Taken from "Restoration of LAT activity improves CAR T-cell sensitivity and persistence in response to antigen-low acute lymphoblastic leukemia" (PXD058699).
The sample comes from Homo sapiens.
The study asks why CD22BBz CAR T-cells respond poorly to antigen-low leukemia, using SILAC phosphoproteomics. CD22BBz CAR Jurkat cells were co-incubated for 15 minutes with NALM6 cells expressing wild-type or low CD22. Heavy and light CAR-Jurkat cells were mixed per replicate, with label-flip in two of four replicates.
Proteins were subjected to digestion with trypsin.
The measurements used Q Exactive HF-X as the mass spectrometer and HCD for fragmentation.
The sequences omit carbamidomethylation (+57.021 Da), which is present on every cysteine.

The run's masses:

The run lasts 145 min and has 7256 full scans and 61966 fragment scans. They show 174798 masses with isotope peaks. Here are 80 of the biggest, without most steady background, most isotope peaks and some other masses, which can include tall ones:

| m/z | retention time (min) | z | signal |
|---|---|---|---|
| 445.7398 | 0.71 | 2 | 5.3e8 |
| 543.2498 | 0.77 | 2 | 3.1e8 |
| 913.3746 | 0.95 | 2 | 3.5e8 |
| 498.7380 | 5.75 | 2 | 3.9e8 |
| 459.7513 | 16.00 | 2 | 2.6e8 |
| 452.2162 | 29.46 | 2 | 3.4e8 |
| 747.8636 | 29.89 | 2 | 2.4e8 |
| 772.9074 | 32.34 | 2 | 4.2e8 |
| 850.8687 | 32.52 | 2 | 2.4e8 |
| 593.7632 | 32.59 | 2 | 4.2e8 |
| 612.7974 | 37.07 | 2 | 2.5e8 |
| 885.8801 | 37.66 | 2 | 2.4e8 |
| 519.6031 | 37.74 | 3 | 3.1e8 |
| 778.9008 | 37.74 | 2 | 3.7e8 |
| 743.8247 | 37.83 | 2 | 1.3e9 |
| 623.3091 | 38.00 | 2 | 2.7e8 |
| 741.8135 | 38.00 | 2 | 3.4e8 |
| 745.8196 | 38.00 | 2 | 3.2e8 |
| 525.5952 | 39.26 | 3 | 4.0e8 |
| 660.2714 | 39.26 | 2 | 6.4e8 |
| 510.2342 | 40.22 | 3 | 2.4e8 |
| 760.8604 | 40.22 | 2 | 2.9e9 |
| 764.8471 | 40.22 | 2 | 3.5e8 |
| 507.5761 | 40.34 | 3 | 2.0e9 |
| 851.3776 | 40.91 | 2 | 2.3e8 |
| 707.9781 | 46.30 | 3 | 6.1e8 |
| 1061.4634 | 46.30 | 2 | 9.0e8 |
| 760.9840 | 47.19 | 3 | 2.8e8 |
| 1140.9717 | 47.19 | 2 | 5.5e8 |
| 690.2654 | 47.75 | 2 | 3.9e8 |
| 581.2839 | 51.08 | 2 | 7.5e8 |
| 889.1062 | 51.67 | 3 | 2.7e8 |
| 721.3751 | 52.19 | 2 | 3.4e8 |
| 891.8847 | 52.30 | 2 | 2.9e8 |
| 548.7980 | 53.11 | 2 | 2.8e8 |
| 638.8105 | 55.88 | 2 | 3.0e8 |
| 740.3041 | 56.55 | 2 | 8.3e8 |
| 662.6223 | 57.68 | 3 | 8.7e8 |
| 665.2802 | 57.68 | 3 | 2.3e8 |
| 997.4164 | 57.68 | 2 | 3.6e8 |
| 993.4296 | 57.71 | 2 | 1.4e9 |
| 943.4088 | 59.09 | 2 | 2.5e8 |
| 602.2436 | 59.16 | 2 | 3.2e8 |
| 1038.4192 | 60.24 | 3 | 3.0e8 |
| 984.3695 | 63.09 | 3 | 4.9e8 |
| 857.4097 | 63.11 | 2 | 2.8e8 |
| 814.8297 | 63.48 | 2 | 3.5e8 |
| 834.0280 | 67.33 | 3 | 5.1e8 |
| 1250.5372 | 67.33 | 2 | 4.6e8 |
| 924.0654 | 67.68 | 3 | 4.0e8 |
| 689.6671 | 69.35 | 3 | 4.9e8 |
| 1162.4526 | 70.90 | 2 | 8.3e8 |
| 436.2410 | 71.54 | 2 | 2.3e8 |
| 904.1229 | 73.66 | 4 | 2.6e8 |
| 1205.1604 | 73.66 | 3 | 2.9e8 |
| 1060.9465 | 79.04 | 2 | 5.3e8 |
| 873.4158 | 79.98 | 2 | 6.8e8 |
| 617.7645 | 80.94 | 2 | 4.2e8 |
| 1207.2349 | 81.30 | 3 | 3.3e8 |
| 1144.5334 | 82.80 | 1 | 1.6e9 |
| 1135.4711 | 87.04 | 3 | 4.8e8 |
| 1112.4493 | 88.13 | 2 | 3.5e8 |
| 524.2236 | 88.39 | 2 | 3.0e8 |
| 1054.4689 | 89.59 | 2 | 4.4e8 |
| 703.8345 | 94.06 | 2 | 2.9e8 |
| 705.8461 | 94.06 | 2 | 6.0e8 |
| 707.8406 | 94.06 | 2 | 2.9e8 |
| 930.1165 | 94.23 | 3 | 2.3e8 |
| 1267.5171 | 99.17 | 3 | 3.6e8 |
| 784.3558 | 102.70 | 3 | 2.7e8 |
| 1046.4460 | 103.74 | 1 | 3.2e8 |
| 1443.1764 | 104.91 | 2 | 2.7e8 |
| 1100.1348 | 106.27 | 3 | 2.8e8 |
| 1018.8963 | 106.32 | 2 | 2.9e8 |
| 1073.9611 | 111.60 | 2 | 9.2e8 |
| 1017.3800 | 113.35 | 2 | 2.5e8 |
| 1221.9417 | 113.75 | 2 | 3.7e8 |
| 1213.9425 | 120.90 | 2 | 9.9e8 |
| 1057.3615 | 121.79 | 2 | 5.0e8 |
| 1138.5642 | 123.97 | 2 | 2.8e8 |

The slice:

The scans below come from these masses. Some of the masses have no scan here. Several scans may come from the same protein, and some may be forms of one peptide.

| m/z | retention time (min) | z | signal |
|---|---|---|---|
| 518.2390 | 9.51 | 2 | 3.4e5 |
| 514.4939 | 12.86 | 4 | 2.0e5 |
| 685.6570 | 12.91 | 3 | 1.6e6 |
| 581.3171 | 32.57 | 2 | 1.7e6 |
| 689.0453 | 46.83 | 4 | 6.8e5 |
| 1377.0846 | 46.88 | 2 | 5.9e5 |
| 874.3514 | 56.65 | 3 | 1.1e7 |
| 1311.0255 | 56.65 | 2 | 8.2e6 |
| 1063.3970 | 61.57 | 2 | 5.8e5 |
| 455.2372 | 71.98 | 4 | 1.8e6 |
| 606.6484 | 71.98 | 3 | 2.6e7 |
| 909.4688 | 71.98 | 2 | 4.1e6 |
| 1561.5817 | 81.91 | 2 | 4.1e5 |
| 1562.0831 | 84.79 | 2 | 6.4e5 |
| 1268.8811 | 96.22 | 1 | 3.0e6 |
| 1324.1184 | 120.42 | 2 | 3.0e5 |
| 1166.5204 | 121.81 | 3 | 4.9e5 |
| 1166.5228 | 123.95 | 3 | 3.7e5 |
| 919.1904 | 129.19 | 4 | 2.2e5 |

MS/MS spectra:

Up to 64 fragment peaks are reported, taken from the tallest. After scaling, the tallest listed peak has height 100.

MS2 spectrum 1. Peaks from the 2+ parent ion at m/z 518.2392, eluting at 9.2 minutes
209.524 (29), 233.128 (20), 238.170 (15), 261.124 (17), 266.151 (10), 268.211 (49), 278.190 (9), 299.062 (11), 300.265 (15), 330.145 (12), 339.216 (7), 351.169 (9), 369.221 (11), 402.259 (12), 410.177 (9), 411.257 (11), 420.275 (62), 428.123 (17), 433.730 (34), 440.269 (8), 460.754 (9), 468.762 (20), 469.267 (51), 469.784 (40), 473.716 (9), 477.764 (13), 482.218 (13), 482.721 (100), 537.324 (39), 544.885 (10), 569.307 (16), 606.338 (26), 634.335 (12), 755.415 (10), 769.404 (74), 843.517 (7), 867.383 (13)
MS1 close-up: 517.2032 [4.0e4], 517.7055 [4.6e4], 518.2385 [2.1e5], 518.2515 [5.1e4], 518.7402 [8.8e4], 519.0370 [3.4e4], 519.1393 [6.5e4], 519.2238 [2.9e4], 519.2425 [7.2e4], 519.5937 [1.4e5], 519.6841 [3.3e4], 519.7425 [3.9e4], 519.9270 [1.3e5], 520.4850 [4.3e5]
Peaks accounted for: {"y2 +SK(+4)": 238.170, "y3 +T": 339.216, "y4 +T": 440.269, "y5 +P": 537.324, "y7 +YS(ph)": 867.383, "y8++ +P": 482.721, "y6-H3PO4": 606.338, "y7-H3PO4": 769.404, "y8-H3PO4++": 433.730, "y8-H2O++": 473.716, "internal-PYS(ph)": 428.123}
Call: APYS(ph)PTTSK(+4) (confident, 99%)

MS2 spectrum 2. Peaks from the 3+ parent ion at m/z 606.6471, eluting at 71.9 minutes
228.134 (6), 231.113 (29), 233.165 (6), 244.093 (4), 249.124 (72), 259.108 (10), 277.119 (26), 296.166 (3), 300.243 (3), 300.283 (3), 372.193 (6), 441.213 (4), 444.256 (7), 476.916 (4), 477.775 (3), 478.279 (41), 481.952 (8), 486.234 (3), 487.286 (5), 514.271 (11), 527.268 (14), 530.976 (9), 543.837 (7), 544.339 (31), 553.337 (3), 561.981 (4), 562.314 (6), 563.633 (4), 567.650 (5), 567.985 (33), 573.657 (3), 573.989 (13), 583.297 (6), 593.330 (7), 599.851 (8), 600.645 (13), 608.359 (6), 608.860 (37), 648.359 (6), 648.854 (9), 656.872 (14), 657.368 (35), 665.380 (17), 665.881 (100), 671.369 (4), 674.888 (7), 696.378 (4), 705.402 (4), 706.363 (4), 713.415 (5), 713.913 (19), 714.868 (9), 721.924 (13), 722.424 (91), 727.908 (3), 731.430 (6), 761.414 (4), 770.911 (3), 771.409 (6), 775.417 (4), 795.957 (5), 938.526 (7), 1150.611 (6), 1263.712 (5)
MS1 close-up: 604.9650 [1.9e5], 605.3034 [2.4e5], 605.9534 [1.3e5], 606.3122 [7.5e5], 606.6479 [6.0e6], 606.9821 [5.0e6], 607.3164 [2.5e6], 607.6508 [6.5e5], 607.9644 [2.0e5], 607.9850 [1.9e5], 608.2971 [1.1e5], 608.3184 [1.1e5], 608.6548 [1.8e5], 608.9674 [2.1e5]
Peaks accounted for: {"y2 +DR(+6)": 296.166, "y4 +FA": 514.271, "y8++": 527.268, "y9++ +K(+4)": 593.330, "y11++ +NE": 714.868, "y11+++": 476.916, "y12++ +L": 771.409, "y13+++ +F": 563.633, "b2 +EF": 277.119, "y5-H3PO4": 583.297, "y6-H3PO4": 696.378, "y8-H3PO4++": 478.279, "y9-H3PO4++": 544.339, "y10-H3PO4++": 608.860, "y11-H3PO4++": 665.881, "y11-NH3++": 706.363, "y12-H3PO4++": 722.424, "y13-H3PO4++": 795.957, "b2-H2O": 259.108, "b3-H2O": 372.193, "b4-H2O": 486.234, "a2": 249.124, "prec-H3PO4+++": 573.989, "prec-H2O+++": 600.645, "internal-LN": 228.134, "internal-NE": 244.093}
Call: EFLNEK(+4)PR(+6)LS(ph)FADR(+6) (confident, 99%)

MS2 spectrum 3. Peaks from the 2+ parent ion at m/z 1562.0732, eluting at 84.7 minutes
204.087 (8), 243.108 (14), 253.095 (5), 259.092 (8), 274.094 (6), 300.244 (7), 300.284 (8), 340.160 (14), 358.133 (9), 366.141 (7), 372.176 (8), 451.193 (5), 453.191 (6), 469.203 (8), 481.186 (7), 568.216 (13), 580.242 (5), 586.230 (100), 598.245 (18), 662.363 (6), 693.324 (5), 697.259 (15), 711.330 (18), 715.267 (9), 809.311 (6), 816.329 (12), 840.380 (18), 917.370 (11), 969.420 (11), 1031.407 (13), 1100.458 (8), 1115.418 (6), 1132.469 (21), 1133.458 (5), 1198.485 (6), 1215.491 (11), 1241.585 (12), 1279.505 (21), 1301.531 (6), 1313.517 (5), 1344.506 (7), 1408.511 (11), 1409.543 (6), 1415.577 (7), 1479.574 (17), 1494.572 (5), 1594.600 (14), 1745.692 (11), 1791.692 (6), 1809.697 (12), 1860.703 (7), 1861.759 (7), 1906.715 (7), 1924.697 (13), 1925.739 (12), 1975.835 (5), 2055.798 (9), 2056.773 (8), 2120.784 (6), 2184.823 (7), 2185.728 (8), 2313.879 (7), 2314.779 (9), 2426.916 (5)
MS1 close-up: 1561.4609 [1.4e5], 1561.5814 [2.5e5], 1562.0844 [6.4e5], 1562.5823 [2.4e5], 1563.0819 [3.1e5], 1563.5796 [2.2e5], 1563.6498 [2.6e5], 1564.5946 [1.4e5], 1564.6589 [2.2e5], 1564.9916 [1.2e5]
Peaks accounted for: {"y2 +HS": 243.108, "y3 +D": 358.133, "y5 +PM": 586.230, "y6 +E": 715.267, "y7 +T": 816.329, "y8 +T": 917.370, "y9 +N": 1031.407, "y10 +T": 1132.469, "y11 +M(ox)": 1279.505, "y12 +E": 1408.511, "y13 +A": 1479.574, "y14 +D": 1594.600, "y16 +SQ": 1809.697, "y17 +D": 1924.697, "y18 +M": 2055.798, "y19 +E": 2184.823, "y20 +E": 2313.879, "y21 +L": 2426.916, "b7": 809.311, "y5-H2O": 568.216, "y6-H2O": 697.259, "y10-NH3": 1115.418, "y13-CH4SO": 1415.577, "y16-H2O": 1791.692, "y17-H2O": 1906.715, "b4-H3PO4": 340.160, "b5-H3PO4": 469.203, "b6-H3PO4": 598.245, "b7-H3PO4": 711.330, "b8-H3PO4": 840.380, "b9-H3PO4": 969.420, "b10-H3PO4": 1100.458, "b11-H3PO4": 1215.491, "b16-H3PO4": 1745.692, "internal-DH": 253.095, "internal-EE": 259.092, "internal-EEL": 372.176, "internal-PMDH": 481.186}
Call: GNS(ph)VEELEEMDSQDAEM(ox)TNTTEPMDHS via the M+1 peak (confident, 99%)

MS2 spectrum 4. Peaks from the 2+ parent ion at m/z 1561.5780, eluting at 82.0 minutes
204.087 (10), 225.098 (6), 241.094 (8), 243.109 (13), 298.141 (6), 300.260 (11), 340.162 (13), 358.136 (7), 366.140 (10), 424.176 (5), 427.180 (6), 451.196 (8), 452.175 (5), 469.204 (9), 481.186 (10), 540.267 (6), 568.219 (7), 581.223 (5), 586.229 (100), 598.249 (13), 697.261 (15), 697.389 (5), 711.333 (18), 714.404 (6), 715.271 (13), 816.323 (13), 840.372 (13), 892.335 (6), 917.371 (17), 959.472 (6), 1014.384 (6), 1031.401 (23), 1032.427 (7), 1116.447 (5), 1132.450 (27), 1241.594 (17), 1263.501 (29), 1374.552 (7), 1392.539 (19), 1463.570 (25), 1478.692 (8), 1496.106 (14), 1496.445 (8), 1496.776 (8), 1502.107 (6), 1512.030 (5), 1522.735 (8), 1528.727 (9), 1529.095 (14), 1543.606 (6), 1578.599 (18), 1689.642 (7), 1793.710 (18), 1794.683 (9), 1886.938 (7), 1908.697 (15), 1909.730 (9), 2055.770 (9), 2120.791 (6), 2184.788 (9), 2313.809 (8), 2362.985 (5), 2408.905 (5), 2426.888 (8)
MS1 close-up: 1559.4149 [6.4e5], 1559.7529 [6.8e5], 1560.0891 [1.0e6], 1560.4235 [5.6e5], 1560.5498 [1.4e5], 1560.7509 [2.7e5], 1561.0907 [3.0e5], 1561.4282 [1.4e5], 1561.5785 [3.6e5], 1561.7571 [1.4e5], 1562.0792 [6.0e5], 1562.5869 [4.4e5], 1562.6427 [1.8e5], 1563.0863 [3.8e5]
Peaks accounted for: {"y2 +HS": 243.109, "y3 +D": 358.136, "y5 +PM": 586.229, "y6 +E": 715.271, "y7 +T": 816.323, "y8 +T": 917.371, "y9 +N": 1031.401, "y10 +T": 1132.450, "y11 +M": 1263.501, "y12 +E": 1392.539, "y13 +A": 1463.570, "y14 +D": 1578.599, "y16 +SQ": 1793.710, "y17 +D": 1908.697, "y18 +M(ox)": 2055.770, "y19 +E": 2184.788, "y20 +E": 2313.809, "y21 +L": 2426.888, "y2-H2O": 225.098, "y5-H2O": 568.219, "y6-H2O": 697.261, "y9-NH3": 1014.384, "y12-H2O": 1374.552, "y15-NH3": 1689.642, "y19-CH4SO": 2120.791, "y21-H2O": 2408.905, "b3-H3PO4": 241.094, "b4-H3PO4": 340.162, "b5-H3PO4": 469.204, "b6-H3PO4": 598.249, "b7-H3PO4": 711.333, "b8-H3PO4": 840.372, "b10-H3PO4": 1116.447, "internal-PMDH": 481.186}
Call: GNS(ph)VEELEEM(ox)DSQDAEMTNTTEPMDHS (confident, 99%)

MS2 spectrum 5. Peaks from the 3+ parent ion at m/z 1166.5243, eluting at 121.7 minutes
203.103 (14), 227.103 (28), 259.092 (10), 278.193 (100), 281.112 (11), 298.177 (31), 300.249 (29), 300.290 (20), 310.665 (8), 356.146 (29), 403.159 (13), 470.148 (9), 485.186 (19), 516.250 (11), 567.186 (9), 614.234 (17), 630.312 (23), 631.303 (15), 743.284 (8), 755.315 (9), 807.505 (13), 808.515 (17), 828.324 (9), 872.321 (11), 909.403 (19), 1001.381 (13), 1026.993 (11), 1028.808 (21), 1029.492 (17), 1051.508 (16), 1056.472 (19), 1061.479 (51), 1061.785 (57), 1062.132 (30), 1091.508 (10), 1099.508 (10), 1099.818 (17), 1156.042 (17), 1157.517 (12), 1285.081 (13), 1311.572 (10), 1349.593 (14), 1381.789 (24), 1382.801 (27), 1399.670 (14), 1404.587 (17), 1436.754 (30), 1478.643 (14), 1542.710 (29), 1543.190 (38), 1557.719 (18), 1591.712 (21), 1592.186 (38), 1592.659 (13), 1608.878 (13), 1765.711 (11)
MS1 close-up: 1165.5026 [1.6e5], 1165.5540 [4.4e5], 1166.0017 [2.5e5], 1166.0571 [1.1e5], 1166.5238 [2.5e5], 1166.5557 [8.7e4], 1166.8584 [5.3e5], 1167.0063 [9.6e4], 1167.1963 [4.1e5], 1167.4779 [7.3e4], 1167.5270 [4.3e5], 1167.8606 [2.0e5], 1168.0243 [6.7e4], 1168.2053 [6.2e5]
Peaks accounted for: {"y2 +PR(+6)": 278.193, "y7": 909.403, "y8 +F": 1056.472, "y18++": 1026.993, "y19++ +E": 1091.508, "y20++ +E": 1156.042, "y22++ +EE": 1285.081, "y23++ +E": 1349.593, "y25++ +EE": 1478.643, "y26++ +E": 1543.190, "y27++ +P": 1591.712, "b2 +TT": 203.103, "y6-NH3": 755.315, "y27-H3PO4++": 1542.710, "b3-H2O": 298.177, "internal-PEE": 356.146, "internal-PEEE": 485.186, "internal-PEEEE": 614.234}
Call: TTIPEEEEEEEEAAGVVVEEELFHQQGT(ph)PR(+6) (probable, 90%)

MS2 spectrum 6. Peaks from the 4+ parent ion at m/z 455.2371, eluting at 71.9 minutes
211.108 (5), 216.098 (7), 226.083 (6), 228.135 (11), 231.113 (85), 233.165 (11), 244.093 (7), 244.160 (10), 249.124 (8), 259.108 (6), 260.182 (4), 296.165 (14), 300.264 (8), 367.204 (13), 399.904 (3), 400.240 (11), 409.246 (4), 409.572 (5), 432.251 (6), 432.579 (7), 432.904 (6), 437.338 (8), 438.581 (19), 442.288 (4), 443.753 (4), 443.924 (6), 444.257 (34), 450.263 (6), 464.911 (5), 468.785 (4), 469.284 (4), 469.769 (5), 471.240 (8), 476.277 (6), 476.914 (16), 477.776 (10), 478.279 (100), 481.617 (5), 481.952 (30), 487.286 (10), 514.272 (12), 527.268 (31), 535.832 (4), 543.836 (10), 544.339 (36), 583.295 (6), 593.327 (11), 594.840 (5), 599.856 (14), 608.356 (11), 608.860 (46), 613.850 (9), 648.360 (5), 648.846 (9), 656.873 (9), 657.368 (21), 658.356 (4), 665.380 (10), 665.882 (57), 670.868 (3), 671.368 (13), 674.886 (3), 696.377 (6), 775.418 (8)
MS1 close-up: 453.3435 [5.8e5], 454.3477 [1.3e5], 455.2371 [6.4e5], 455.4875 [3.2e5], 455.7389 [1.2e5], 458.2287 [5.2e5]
The same neutral mass as scan 2, at another charge and at about the same time. The peaks in common include scan 2's y2, y4, y8++, y9++ and y11+++.
Peaks accounted for: {"y2 +DR(+6)": 296.165, "y3 +A": 367.204, "y4 +F": 514.272, "y8++": 527.268, "y9++ +K(+4)": 593.327, "y11+++ +NE": 476.914, "y5-H3PO4": 583.295, "y6-H3PO4": 696.377, "y8-H3PO4++": 478.279, "y9-H3PO4++": 544.339, "y10-H3PO4++": 608.860, "y10-H2O++": 648.846, "y11-H3PO4++": 665.882, "b2-H2O": 259.108, "a2": 249.124, "internal-NE-CO": 216.098, "internal-NE-H2O": 226.083, "internal-LN": 228.135, "internal-NE": 244.093, "internal-PR(+6)": 260.182}
Call: EFLNEK(+4)PR(+6)LS(ph)FADR(+6) (confident, 99%)

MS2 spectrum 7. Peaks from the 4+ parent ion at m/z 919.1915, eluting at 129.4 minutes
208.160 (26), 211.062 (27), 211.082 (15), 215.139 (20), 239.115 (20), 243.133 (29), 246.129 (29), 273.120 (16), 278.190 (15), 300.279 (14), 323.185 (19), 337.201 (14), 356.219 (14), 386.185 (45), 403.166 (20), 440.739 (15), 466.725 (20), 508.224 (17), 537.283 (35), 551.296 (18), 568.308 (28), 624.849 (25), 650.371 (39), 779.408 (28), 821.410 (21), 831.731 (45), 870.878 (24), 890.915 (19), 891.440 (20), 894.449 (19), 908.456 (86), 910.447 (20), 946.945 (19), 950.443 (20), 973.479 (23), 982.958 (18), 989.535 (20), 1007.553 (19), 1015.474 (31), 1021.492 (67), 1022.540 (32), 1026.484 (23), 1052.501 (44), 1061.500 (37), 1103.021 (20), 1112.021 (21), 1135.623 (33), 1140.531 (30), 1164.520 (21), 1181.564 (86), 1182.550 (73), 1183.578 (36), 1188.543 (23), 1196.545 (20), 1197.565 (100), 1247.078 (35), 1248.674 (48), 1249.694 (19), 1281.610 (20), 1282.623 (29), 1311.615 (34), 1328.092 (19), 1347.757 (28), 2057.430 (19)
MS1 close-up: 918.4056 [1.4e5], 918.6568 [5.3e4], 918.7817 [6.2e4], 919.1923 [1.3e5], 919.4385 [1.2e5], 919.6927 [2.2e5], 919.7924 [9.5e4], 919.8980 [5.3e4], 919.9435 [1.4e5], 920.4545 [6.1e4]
Peaks accounted for: {"y2 +GK(+4)": 208.160, "y3 +D": 323.185, "y5 +DV": 537.283, "y6 +I": 650.371, "y7 +E": 779.408, "y8 +E": 908.456, "y10 +CI": 1181.564, "y17++": 891.440, "b7": 821.410, "b8 +E": 950.443, "b9 +A": 1021.492, "b18++": 946.945, "b21++ +ASA": 1061.500, "b22++ +T": 1112.021, "b23++ +G": 1140.531, "b24++ +N": 1197.565, "b25++ +V": 1247.078, "b25+++": 831.731, "y10-NH3": 1164.520, "b8-H2O++": 466.725, "b19-H2O++": 973.479, "b21-H2O++": 1052.501, "b22-H2O++": 1103.021, "b24-H2O++": 1188.543, "internal-IE-CO": 215.139, "internal-IE": 243.133, "internal-TGN": 273.120, "internal-CIE": 403.166}
Call: R(+6)VDVEESEASSSVSISHSASATGNVCIEEIDVDGK(+4) (probable, 90%)

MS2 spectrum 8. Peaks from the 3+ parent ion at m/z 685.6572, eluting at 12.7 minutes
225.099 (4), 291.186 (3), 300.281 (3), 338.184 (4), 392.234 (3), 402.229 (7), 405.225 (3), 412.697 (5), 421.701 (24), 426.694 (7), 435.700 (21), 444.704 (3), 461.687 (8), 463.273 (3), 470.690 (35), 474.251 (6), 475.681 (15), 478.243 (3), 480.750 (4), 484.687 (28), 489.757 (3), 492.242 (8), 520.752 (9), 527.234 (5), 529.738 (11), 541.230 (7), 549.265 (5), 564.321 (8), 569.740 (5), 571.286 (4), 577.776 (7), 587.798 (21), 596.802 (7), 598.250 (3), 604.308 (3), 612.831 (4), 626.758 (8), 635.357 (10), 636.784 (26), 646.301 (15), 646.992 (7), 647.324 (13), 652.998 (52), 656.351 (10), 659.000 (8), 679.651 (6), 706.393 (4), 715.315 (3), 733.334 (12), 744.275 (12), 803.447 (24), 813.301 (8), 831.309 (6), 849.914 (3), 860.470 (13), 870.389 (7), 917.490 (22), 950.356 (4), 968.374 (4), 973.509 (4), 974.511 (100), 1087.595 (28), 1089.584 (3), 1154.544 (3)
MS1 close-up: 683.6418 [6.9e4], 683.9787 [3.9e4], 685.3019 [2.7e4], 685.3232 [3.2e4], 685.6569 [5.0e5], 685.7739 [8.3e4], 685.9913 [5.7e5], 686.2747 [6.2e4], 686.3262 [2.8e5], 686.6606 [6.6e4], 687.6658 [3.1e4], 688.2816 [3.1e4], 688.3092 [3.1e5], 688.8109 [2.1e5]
Peaks accounted for: {"y4": 392.234, "y5 +A": 463.273, "y6 +T": 564.321, "y7 +A": 635.357, "y8 +A": 706.393, "y9 +P": 803.447, "y9++": 402.229, "y10 +G": 860.470, "y11 +G": 917.490, "y12 +G": 974.511, "y13 +L": 1087.595, "y14++ +H": 612.831, "y15++ +S": 656.351, "b2 +R(+6)Q": 291.186, "b3 +N": 405.225, "b6 +S(ph)GD": 744.275, "b7 +S": 831.309, "b8 +H": 968.374, "b8++": 484.687, "b9++ +L": 541.230, "b10++ +G": 569.740, "b11++ +G": 598.250, "b12++ +G": 626.758, "b4-H3PO4": 474.251, "b6-H3PO4": 646.301, "b7-H3PO4": 733.334, "b7-H2O": 813.301, "b8-H3PO4": 870.389, "b8-H2O": 950.356, "b8-H3PO4++": 435.700, "b8-H2O++": 475.681, "b9-H3PO4++": 492.242, "b10-H3PO4++": 520.752, "b11-H3PO4++": 549.265, "b12-H3PO4": 1154.544, "b12-H3PO4++": 577.776, "prec-H3PO4+++": 652.998, "prec-H2O+++": 679.651, "internal-SH": 225.099, "internal-SHL": 338.184}
Call: R(+6)QNS(ph)GDSHLGGGPAATAGGPR(+6) (confident, 99%)

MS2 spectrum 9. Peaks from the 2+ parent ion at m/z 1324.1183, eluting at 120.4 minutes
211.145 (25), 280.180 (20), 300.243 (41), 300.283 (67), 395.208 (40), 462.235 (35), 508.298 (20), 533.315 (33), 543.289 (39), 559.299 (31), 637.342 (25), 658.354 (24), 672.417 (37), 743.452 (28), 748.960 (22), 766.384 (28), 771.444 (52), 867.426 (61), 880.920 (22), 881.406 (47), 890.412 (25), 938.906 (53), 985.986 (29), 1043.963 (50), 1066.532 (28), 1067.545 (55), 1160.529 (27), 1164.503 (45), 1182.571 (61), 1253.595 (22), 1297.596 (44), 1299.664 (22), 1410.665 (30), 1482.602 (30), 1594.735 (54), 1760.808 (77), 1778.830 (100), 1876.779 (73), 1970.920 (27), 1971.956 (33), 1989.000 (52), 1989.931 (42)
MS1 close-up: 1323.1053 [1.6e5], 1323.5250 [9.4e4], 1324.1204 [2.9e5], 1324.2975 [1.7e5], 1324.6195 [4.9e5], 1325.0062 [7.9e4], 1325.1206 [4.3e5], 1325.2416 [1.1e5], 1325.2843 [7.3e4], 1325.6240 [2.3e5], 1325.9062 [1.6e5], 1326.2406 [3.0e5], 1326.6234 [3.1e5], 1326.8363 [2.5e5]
Peaks accounted for: {"y2 +EK(+4)": 280.180, "y3 +D": 395.208, "y4 +I": 508.298, "y5 +E": 637.342, "y6 +E": 766.384, "y7 +T": 867.426, "y9 +SL": 1067.545, "y10 +D": 1182.571, "y11 +D": 1297.596, "y12 +L": 1410.665, "y16": 1876.779, "y16++": 938.906, "y18++ +PL": 1043.963, "b7": 658.354, "b8 +L": 771.444, "y14-H3PO4": 1594.735, "y16-H3PO4": 1778.830, "b6-H2O": 543.289, "a8": 743.452, "internal-PL": 211.145}
Call: LVGSGFPLPSS(ph)DLDDSLTEEIDEK(+4) (likely, 70%); alternatively LVGSGFPLPS(ph)SDLDDSLTEEIDEK(+4) (unlikely, 25%)

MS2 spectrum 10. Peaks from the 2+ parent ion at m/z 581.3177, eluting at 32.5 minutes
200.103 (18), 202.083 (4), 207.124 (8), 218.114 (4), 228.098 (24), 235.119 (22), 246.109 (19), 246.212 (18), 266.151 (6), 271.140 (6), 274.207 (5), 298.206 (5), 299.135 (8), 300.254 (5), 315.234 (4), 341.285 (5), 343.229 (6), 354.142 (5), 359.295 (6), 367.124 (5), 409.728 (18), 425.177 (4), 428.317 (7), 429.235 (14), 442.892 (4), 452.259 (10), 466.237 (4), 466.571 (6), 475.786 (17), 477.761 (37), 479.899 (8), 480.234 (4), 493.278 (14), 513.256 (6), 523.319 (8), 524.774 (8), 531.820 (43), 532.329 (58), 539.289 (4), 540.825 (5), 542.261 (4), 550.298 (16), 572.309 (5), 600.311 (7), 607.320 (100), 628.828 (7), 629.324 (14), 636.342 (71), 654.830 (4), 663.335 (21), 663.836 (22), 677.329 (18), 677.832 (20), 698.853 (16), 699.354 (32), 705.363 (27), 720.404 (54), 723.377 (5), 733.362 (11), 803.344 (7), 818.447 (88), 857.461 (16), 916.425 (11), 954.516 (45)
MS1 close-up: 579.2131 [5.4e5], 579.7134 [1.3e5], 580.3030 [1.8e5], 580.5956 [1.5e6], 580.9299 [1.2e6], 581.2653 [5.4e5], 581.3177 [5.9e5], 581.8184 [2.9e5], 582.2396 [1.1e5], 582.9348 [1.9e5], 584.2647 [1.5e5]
Peaks accounted for: {"y4": 452.259, "y5 +S": 539.289, "y6 +P": 636.342, "y7 +S(ph)": 803.344, "y8 +L": 916.425, "y9++ +K(+4)": 524.774, "b2 +LK(+4)": 246.212, "b3 +L": 359.295, "y7-H3PO4": 705.363, "y8-H3PO4": 818.447, "y8-H3PO4++": 409.728, "y9-H3PO4++": 475.786, "b3-H2O": 341.285, "b4-H3PO4": 428.317, "prec-H3PO4++": 532.329, "prec-H2O++": 572.309}
Call: LK(+4)LS(ph)PSPSSR(+6) (confident, 99%)

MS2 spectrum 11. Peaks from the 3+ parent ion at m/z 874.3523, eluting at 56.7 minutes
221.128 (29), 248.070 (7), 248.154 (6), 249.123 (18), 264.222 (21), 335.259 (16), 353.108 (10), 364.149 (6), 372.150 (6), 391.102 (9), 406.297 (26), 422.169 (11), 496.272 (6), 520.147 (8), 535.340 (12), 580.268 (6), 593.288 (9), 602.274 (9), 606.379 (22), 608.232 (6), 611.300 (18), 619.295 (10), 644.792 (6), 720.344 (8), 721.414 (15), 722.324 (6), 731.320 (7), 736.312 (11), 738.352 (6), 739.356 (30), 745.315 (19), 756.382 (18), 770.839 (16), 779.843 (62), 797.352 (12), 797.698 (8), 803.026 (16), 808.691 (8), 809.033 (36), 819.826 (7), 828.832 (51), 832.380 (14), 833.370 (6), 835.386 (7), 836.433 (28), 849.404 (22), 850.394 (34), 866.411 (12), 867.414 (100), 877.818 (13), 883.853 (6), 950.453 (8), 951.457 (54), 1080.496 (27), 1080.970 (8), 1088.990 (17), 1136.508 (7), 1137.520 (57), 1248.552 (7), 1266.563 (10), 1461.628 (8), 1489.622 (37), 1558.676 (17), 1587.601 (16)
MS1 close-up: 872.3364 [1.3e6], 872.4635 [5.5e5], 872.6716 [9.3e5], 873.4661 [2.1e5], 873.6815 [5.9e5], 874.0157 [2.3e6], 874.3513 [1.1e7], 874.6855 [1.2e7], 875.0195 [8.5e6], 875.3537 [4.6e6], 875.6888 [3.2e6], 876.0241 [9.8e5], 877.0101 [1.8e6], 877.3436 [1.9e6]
Peaks accounted for: {"y2 +LK(+4)": 264.222, "y3 +A": 335.259, "y4 +A": 406.297, "y5 +E": 535.340, "y6 +A": 606.379, "y8 +DD": 836.433, "y9 +D": 951.457, "y10 +E": 1080.496, "y11 +G": 1137.520, "y12 +E": 1266.563, "y16++": 877.818, "b2 +FT": 249.123, "b3 +D": 364.149, "b4 +K(+4)": 496.272, "b5 +D": 611.300, "b6 +Q": 739.356, "b7 +Q": 867.414, "y12-H2O": 1248.552, "y16-H3PO4++": 828.832, "b5-H2O": 593.288, "b6-NH3": 722.324, "b7-H2O": 849.404, "b7-NH3": 850.394, "a2": 221.128, "internal-DK(+4)": 248.154, "internal-DQQ": 372.150}
Call: FTDK(+4)DQQPS(ph)GS(ph)EGEDDDAEAALK(+4) (confident, 99%)

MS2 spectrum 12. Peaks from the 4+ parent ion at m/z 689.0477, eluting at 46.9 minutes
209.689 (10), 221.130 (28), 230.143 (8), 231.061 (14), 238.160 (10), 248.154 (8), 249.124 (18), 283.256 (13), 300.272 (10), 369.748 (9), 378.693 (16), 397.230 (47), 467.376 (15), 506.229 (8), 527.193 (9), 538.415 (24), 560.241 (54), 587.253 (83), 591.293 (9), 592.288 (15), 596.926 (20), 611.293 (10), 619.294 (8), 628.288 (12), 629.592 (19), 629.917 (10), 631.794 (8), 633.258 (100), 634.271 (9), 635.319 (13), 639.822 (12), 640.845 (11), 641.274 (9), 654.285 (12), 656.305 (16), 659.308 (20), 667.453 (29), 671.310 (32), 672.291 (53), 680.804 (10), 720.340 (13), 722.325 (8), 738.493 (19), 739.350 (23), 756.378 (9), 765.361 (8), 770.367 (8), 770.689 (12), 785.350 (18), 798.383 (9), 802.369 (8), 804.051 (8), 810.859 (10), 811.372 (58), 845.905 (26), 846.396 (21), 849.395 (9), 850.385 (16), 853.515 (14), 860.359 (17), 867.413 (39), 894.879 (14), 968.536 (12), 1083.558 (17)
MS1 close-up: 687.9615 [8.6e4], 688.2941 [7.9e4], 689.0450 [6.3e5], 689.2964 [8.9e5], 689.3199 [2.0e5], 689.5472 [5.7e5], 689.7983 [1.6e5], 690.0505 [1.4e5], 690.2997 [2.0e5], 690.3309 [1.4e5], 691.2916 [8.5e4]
Relative to scan 11, this peptide measures about 132.13 Da heavier. Shared peaks include that scan's b2, b5, b6 and b7. Shifted by that mass: that scan's y3 to 467.376 (y4 here), y4 to 538.415 (y5 here), y5 to 667.453 (y6 here), y6 to 738.493 (y7 here).
Peaks accounted for: {"y2 +K(+4)K(+4)": 283.256, "y4 +AL": 467.376, "y5 +A": 538.415, "y6 +E": 667.453, "y7 +A": 738.493, "y7++": 369.748, "y8 +D": 853.515, "y9 +D": 968.536, "y10 +D": 1083.558, "y12++ +GE": 635.319, "y17+++": 629.592, "b2 +FT": 249.124, "b5 +DK(+4)D": 611.293, "b6 +Q": 739.350, "b7 +Q": 867.413, "y17-H3PO4++": 894.879, "b6-NH3": 722.325, "b7-H2O": 849.395, "b7-NH3": 850.385, "a2": 221.130}
Call: FTDK(+4)DQQPS(ph)GS(ph)EGEDDDAEAALK(+4)K(+4) (confident, 99%)

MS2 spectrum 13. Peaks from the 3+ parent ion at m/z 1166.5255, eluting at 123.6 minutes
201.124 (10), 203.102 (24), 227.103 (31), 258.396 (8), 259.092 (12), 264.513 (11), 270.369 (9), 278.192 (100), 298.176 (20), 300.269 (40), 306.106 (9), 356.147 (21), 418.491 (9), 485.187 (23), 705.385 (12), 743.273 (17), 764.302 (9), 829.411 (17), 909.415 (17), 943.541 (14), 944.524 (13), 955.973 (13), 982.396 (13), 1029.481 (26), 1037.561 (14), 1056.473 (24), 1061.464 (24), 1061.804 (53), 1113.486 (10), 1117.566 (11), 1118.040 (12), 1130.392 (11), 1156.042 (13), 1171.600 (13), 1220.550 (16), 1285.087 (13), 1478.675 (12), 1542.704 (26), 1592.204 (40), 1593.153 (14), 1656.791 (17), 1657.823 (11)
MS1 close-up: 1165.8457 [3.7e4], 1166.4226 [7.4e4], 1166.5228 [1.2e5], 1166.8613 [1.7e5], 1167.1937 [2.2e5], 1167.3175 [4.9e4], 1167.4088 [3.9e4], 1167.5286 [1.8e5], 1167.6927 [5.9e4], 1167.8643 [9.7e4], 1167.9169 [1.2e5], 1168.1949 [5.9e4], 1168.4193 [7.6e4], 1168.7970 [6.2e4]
The same precursor as scan 5, but 2 min later. The peaks in common include scan 5's b2, y2, y7, y8, y20++ and y22++.
Peaks accounted for: {"y2 +PR(+6)": 278.192, "y7": 909.415, "y8 +F": 1056.473, "y16++": 955.973, "y20++": 1156.042, "y21++ +E": 1220.550, "y22++ +E": 1285.087, "y27+++": 1061.464, "b2 +TT": 203.102, "y27-H3PO4++": 1542.704, "b3-H2O": 298.176, "internal-PEE": 356.147, "internal-PEEE": 485.187, "internal-PEEEEE": 743.273, "y27+++ iso1": 1061.804}
Call: TTIPEEEEEEEEAAGVVVEEELFHQQGT(ph)PR(+6) (probable, 90%)

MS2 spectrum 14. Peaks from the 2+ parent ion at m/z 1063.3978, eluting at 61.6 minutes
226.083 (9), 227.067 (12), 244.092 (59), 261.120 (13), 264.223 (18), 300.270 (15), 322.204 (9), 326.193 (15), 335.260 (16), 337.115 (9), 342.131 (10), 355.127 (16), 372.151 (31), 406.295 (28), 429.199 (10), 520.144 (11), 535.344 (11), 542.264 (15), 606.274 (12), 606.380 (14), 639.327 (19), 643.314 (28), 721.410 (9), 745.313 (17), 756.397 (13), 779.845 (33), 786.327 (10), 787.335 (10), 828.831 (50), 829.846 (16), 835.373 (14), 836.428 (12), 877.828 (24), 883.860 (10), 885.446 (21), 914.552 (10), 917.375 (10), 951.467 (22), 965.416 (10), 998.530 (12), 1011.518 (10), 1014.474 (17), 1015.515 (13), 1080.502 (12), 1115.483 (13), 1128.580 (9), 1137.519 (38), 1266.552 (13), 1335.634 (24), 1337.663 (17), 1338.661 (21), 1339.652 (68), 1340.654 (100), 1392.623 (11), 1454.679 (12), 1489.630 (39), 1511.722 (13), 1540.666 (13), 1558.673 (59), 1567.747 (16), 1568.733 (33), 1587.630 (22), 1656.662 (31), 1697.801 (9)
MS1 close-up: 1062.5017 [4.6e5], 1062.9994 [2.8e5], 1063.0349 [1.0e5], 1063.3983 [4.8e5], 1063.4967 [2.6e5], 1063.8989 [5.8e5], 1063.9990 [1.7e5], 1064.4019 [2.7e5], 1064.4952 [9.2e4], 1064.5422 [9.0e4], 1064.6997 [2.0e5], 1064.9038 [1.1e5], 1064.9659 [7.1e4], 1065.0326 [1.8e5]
Relative to scan 11, the neutral mass is about 495.25 Da lighter. Shared peaks include that scan's y5, y6, y8, y9, y10, y11, y12 and y16++. Moved by the same mass: scan 11's b7 to 372.151 (b3 here).
Peaks accounted for: {"y2 +LK(+4)": 264.223, "y3 +A": 335.260, "y4 +A": 406.295, "y5 +E": 535.344, "y6 +A": 606.380, "y7 +D": 721.410, "y8 +D": 836.428, "y9 +D": 951.467, "y10 +E": 1080.502, "y11 +G": 1137.519, "y12 +E": 1266.552, "y16++": 877.828, "b2 +DQ": 244.092, "b3 +Q": 372.151, "y14-H3PO4": 1392.623, "y16-H3PO4": 1656.662, "y16-H3PO4++": 828.831, "b2-H2O": 226.083, "b2-NH3": 227.067, "b3-NH3": 355.127}
Call: DQQPS(ph)GS(ph)EGEDDDAEAALK(+4) (confident, 99%)

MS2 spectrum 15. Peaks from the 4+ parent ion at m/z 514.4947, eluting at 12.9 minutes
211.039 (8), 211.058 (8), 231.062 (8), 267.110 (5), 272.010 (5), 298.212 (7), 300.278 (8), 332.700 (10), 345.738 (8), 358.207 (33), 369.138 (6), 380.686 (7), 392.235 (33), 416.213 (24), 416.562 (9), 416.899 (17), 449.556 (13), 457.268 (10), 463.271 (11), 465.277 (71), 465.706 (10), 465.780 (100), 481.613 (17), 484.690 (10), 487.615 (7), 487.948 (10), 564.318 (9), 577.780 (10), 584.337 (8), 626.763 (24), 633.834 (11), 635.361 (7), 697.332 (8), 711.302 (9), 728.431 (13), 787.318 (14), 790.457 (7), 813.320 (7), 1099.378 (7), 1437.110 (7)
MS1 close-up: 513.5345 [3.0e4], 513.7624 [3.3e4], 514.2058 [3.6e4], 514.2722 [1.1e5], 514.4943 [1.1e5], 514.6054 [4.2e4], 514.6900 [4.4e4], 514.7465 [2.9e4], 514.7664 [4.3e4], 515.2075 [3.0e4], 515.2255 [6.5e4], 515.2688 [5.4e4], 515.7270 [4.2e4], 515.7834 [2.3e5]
Peaks accounted for: {"y4": 392.235, "y5 +A": 463.271, "y6 +T": 564.318, "y7 +A": 635.361, "b8++": 484.690, "b12++": 626.763, "b12-H3PO4++": 577.780, "b15-H3PO4++": 697.332}
Call: R(+6)QNSGDS(ph)HLGGGPAATAGGPR(+6) (possible, 50%); alternatively R(+6)QNS(ph)GDSHLGGGPAATAGGPR(+6) (possible, 40%)

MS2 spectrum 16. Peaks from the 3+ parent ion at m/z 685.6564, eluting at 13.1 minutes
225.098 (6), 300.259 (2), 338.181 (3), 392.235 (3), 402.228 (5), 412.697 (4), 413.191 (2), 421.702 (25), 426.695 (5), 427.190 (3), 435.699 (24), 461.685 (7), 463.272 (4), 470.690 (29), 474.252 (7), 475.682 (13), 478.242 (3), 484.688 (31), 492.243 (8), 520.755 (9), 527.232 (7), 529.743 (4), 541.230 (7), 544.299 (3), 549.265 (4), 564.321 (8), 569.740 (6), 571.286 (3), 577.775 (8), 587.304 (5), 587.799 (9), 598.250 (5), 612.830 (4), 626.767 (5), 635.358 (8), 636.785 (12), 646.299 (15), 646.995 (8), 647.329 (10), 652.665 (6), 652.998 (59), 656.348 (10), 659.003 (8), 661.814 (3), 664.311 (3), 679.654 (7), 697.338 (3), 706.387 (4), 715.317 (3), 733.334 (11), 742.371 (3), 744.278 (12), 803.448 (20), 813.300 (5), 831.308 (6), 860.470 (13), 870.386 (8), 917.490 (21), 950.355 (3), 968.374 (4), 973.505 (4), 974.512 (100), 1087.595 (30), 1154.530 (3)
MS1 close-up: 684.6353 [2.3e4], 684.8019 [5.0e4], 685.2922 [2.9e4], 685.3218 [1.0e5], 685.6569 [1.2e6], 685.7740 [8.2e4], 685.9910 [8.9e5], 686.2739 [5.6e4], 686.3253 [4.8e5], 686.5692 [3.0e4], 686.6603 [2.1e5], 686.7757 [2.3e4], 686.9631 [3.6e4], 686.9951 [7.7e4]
The same precursor as scan 8 and at about the same time. The peaks in common include scan 8's y9, y9++, y10, y11, y12, y13, y14++ and y15++.
Peaks accounted for: {"y4": 392.235, "y5 +A": 463.272, "y6 +T": 564.321, "y7 +A": 635.358, "y8 +A": 706.387, "y9 +P": 803.448, "y9++": 402.228, "y10 +G": 860.470, "y11 +G": 917.490, "y12 +G": 974.512, "y13 +L": 1087.595, "y13++": 544.299, "y14++ +H": 612.830, "y15++ +S": 656.348, "y17++ +GD": 742.371, "b6": 744.278, "b7 +S": 831.308, "b8 +H": 968.374, "b8++": 484.688, "b9++ +L": 541.230, "b10++ +G": 569.740, "b11++ +G": 598.250, "b12++ +G": 626.767, "b4-H3PO4": 474.252, "b6-H3PO4": 646.299, "b7-H3PO4": 733.334, "b7-H2O": 813.300, "b8-H3PO4": 870.386, "b8-H2O": 950.355, "b8-H3PO4++": 435.699, "b8-H2O++": 475.682, "b9-H3PO4++": 492.243, "b10-H3PO4++": 520.755, "b11-H3PO4++": 549.265, "b12-H3PO4": 1154.530, "b12-H3PO4++": 577.775, "b14-H3PO4++": 661.814, "b15-H3PO4++": 697.338, "prec-H3PO4+++": 652.998, "prec-H2O+++": 679.654, "internal-SH": 225.098, "internal-SHL": 338.181}
Call: R(+6)QNS(ph)GDSHLGGGPAATAGGPR(+6) (confident, 99%)

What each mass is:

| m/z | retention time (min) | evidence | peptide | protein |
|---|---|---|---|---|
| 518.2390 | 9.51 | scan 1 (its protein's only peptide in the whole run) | APYS(ph)PTTSK(+4) | VCPIP1 (rests on one peptide) |
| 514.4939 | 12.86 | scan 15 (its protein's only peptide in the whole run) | R(+6)QNSGDS(ph)HLGGGPAATAGGPR(+6) (site uncertain) | SCML4 (rests on one peptide) |
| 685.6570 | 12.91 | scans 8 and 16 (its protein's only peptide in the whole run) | R(+6)QNS(ph)GDSHLGGGPAATAGGPR(+6) | SCML4 (rests on one peptide) |
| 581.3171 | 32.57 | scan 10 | LK(+4)LS(ph)PSPSSR(+6) | LMNB1 (or a close relative) |
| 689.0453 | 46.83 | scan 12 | FTDK(+4)DQQPS(ph)GS(ph)EGEDDDAEAALK(+4)K(+4) | THUMPD1 |
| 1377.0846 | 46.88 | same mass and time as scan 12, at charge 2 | FTDK(+4)DQQPS(ph)GS(ph)EGEDDDAEAALK(+4)K(+4) | THUMPD1 |
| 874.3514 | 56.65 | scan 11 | FTDK(+4)DQQPS(ph)GS(ph)EGEDDDAEAALK(+4) | THUMPD1 |
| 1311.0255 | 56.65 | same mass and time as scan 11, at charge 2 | FTDK(+4)DQQPS(ph)GS(ph)EGEDDDAEAALK(+4) | THUMPD1 |
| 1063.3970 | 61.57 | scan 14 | DQQPS(ph)GS(ph)EGEDDDAEAALK(+4) | THUMPD1 |
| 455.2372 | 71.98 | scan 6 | EFLNEK(+4)PR(+6)LS(ph)FADR(+6) | PRKCQ |
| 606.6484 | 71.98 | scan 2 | EFLNEK(+4)PR(+6)LS(ph)FADR(+6) | PRKCQ |
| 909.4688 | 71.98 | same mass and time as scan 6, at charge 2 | EFLNEK(+4)PR(+6)LS(ph)FADR(+6) | PRKCQ |
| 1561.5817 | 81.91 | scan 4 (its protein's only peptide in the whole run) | GNS(ph)VEELEEM(ox)DSQDAEMTNTTEPMDHS | VCPIP1 (rests on one peptide) |
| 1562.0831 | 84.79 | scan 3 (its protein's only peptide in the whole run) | GNS(ph)VEELEEMDSQDAEM(ox)TNTTEPMDHS via the M+1 peak | VCPIP1 (rests on one peptide) |
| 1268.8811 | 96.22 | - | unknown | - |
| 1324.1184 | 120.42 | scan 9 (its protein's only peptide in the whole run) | LVGSGFPLPSS(ph)DLDDSLTEEIDEK(+4) (site uncertain) | MSANTD4 (rests on one peptide) |
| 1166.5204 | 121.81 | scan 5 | TTIPEEEEEEEEAAGVVVEEELFHQQGT(ph)PR(+6) | LMNB1 |
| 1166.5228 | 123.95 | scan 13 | TTIPEEEEEEEEAAGVVVEEELFHQQGT(ph)PR(+6) | LMNB1 |
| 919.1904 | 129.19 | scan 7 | R(+6)VDVEESEASSSVSISHSASATGNVCIEEIDVDGK(+4) | LMNB1 |

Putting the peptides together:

- Scans 1, 3 and 4: 2 peptides of Deubiquitinating protein VCPIP1 (VCPIP1, Q96JH7). These scans cover residues 765-773 and 1196-1222 of its 1222 residues.
- Scans 5, 7, 10 and 13: 3 peptides of Lamin-B1 (LMNB1, P20700). These scans cover residues 388-397, 418-452 and 548-577 of its 586 residues. 1 of the peptides could also come from a close relative.
- Scans 11, 12 and 14: 3 peptides of THUMP domain-containing protein 1 (THUMPD1, Q9NXG2). These scans cover residues 78-101 of its 353 residues.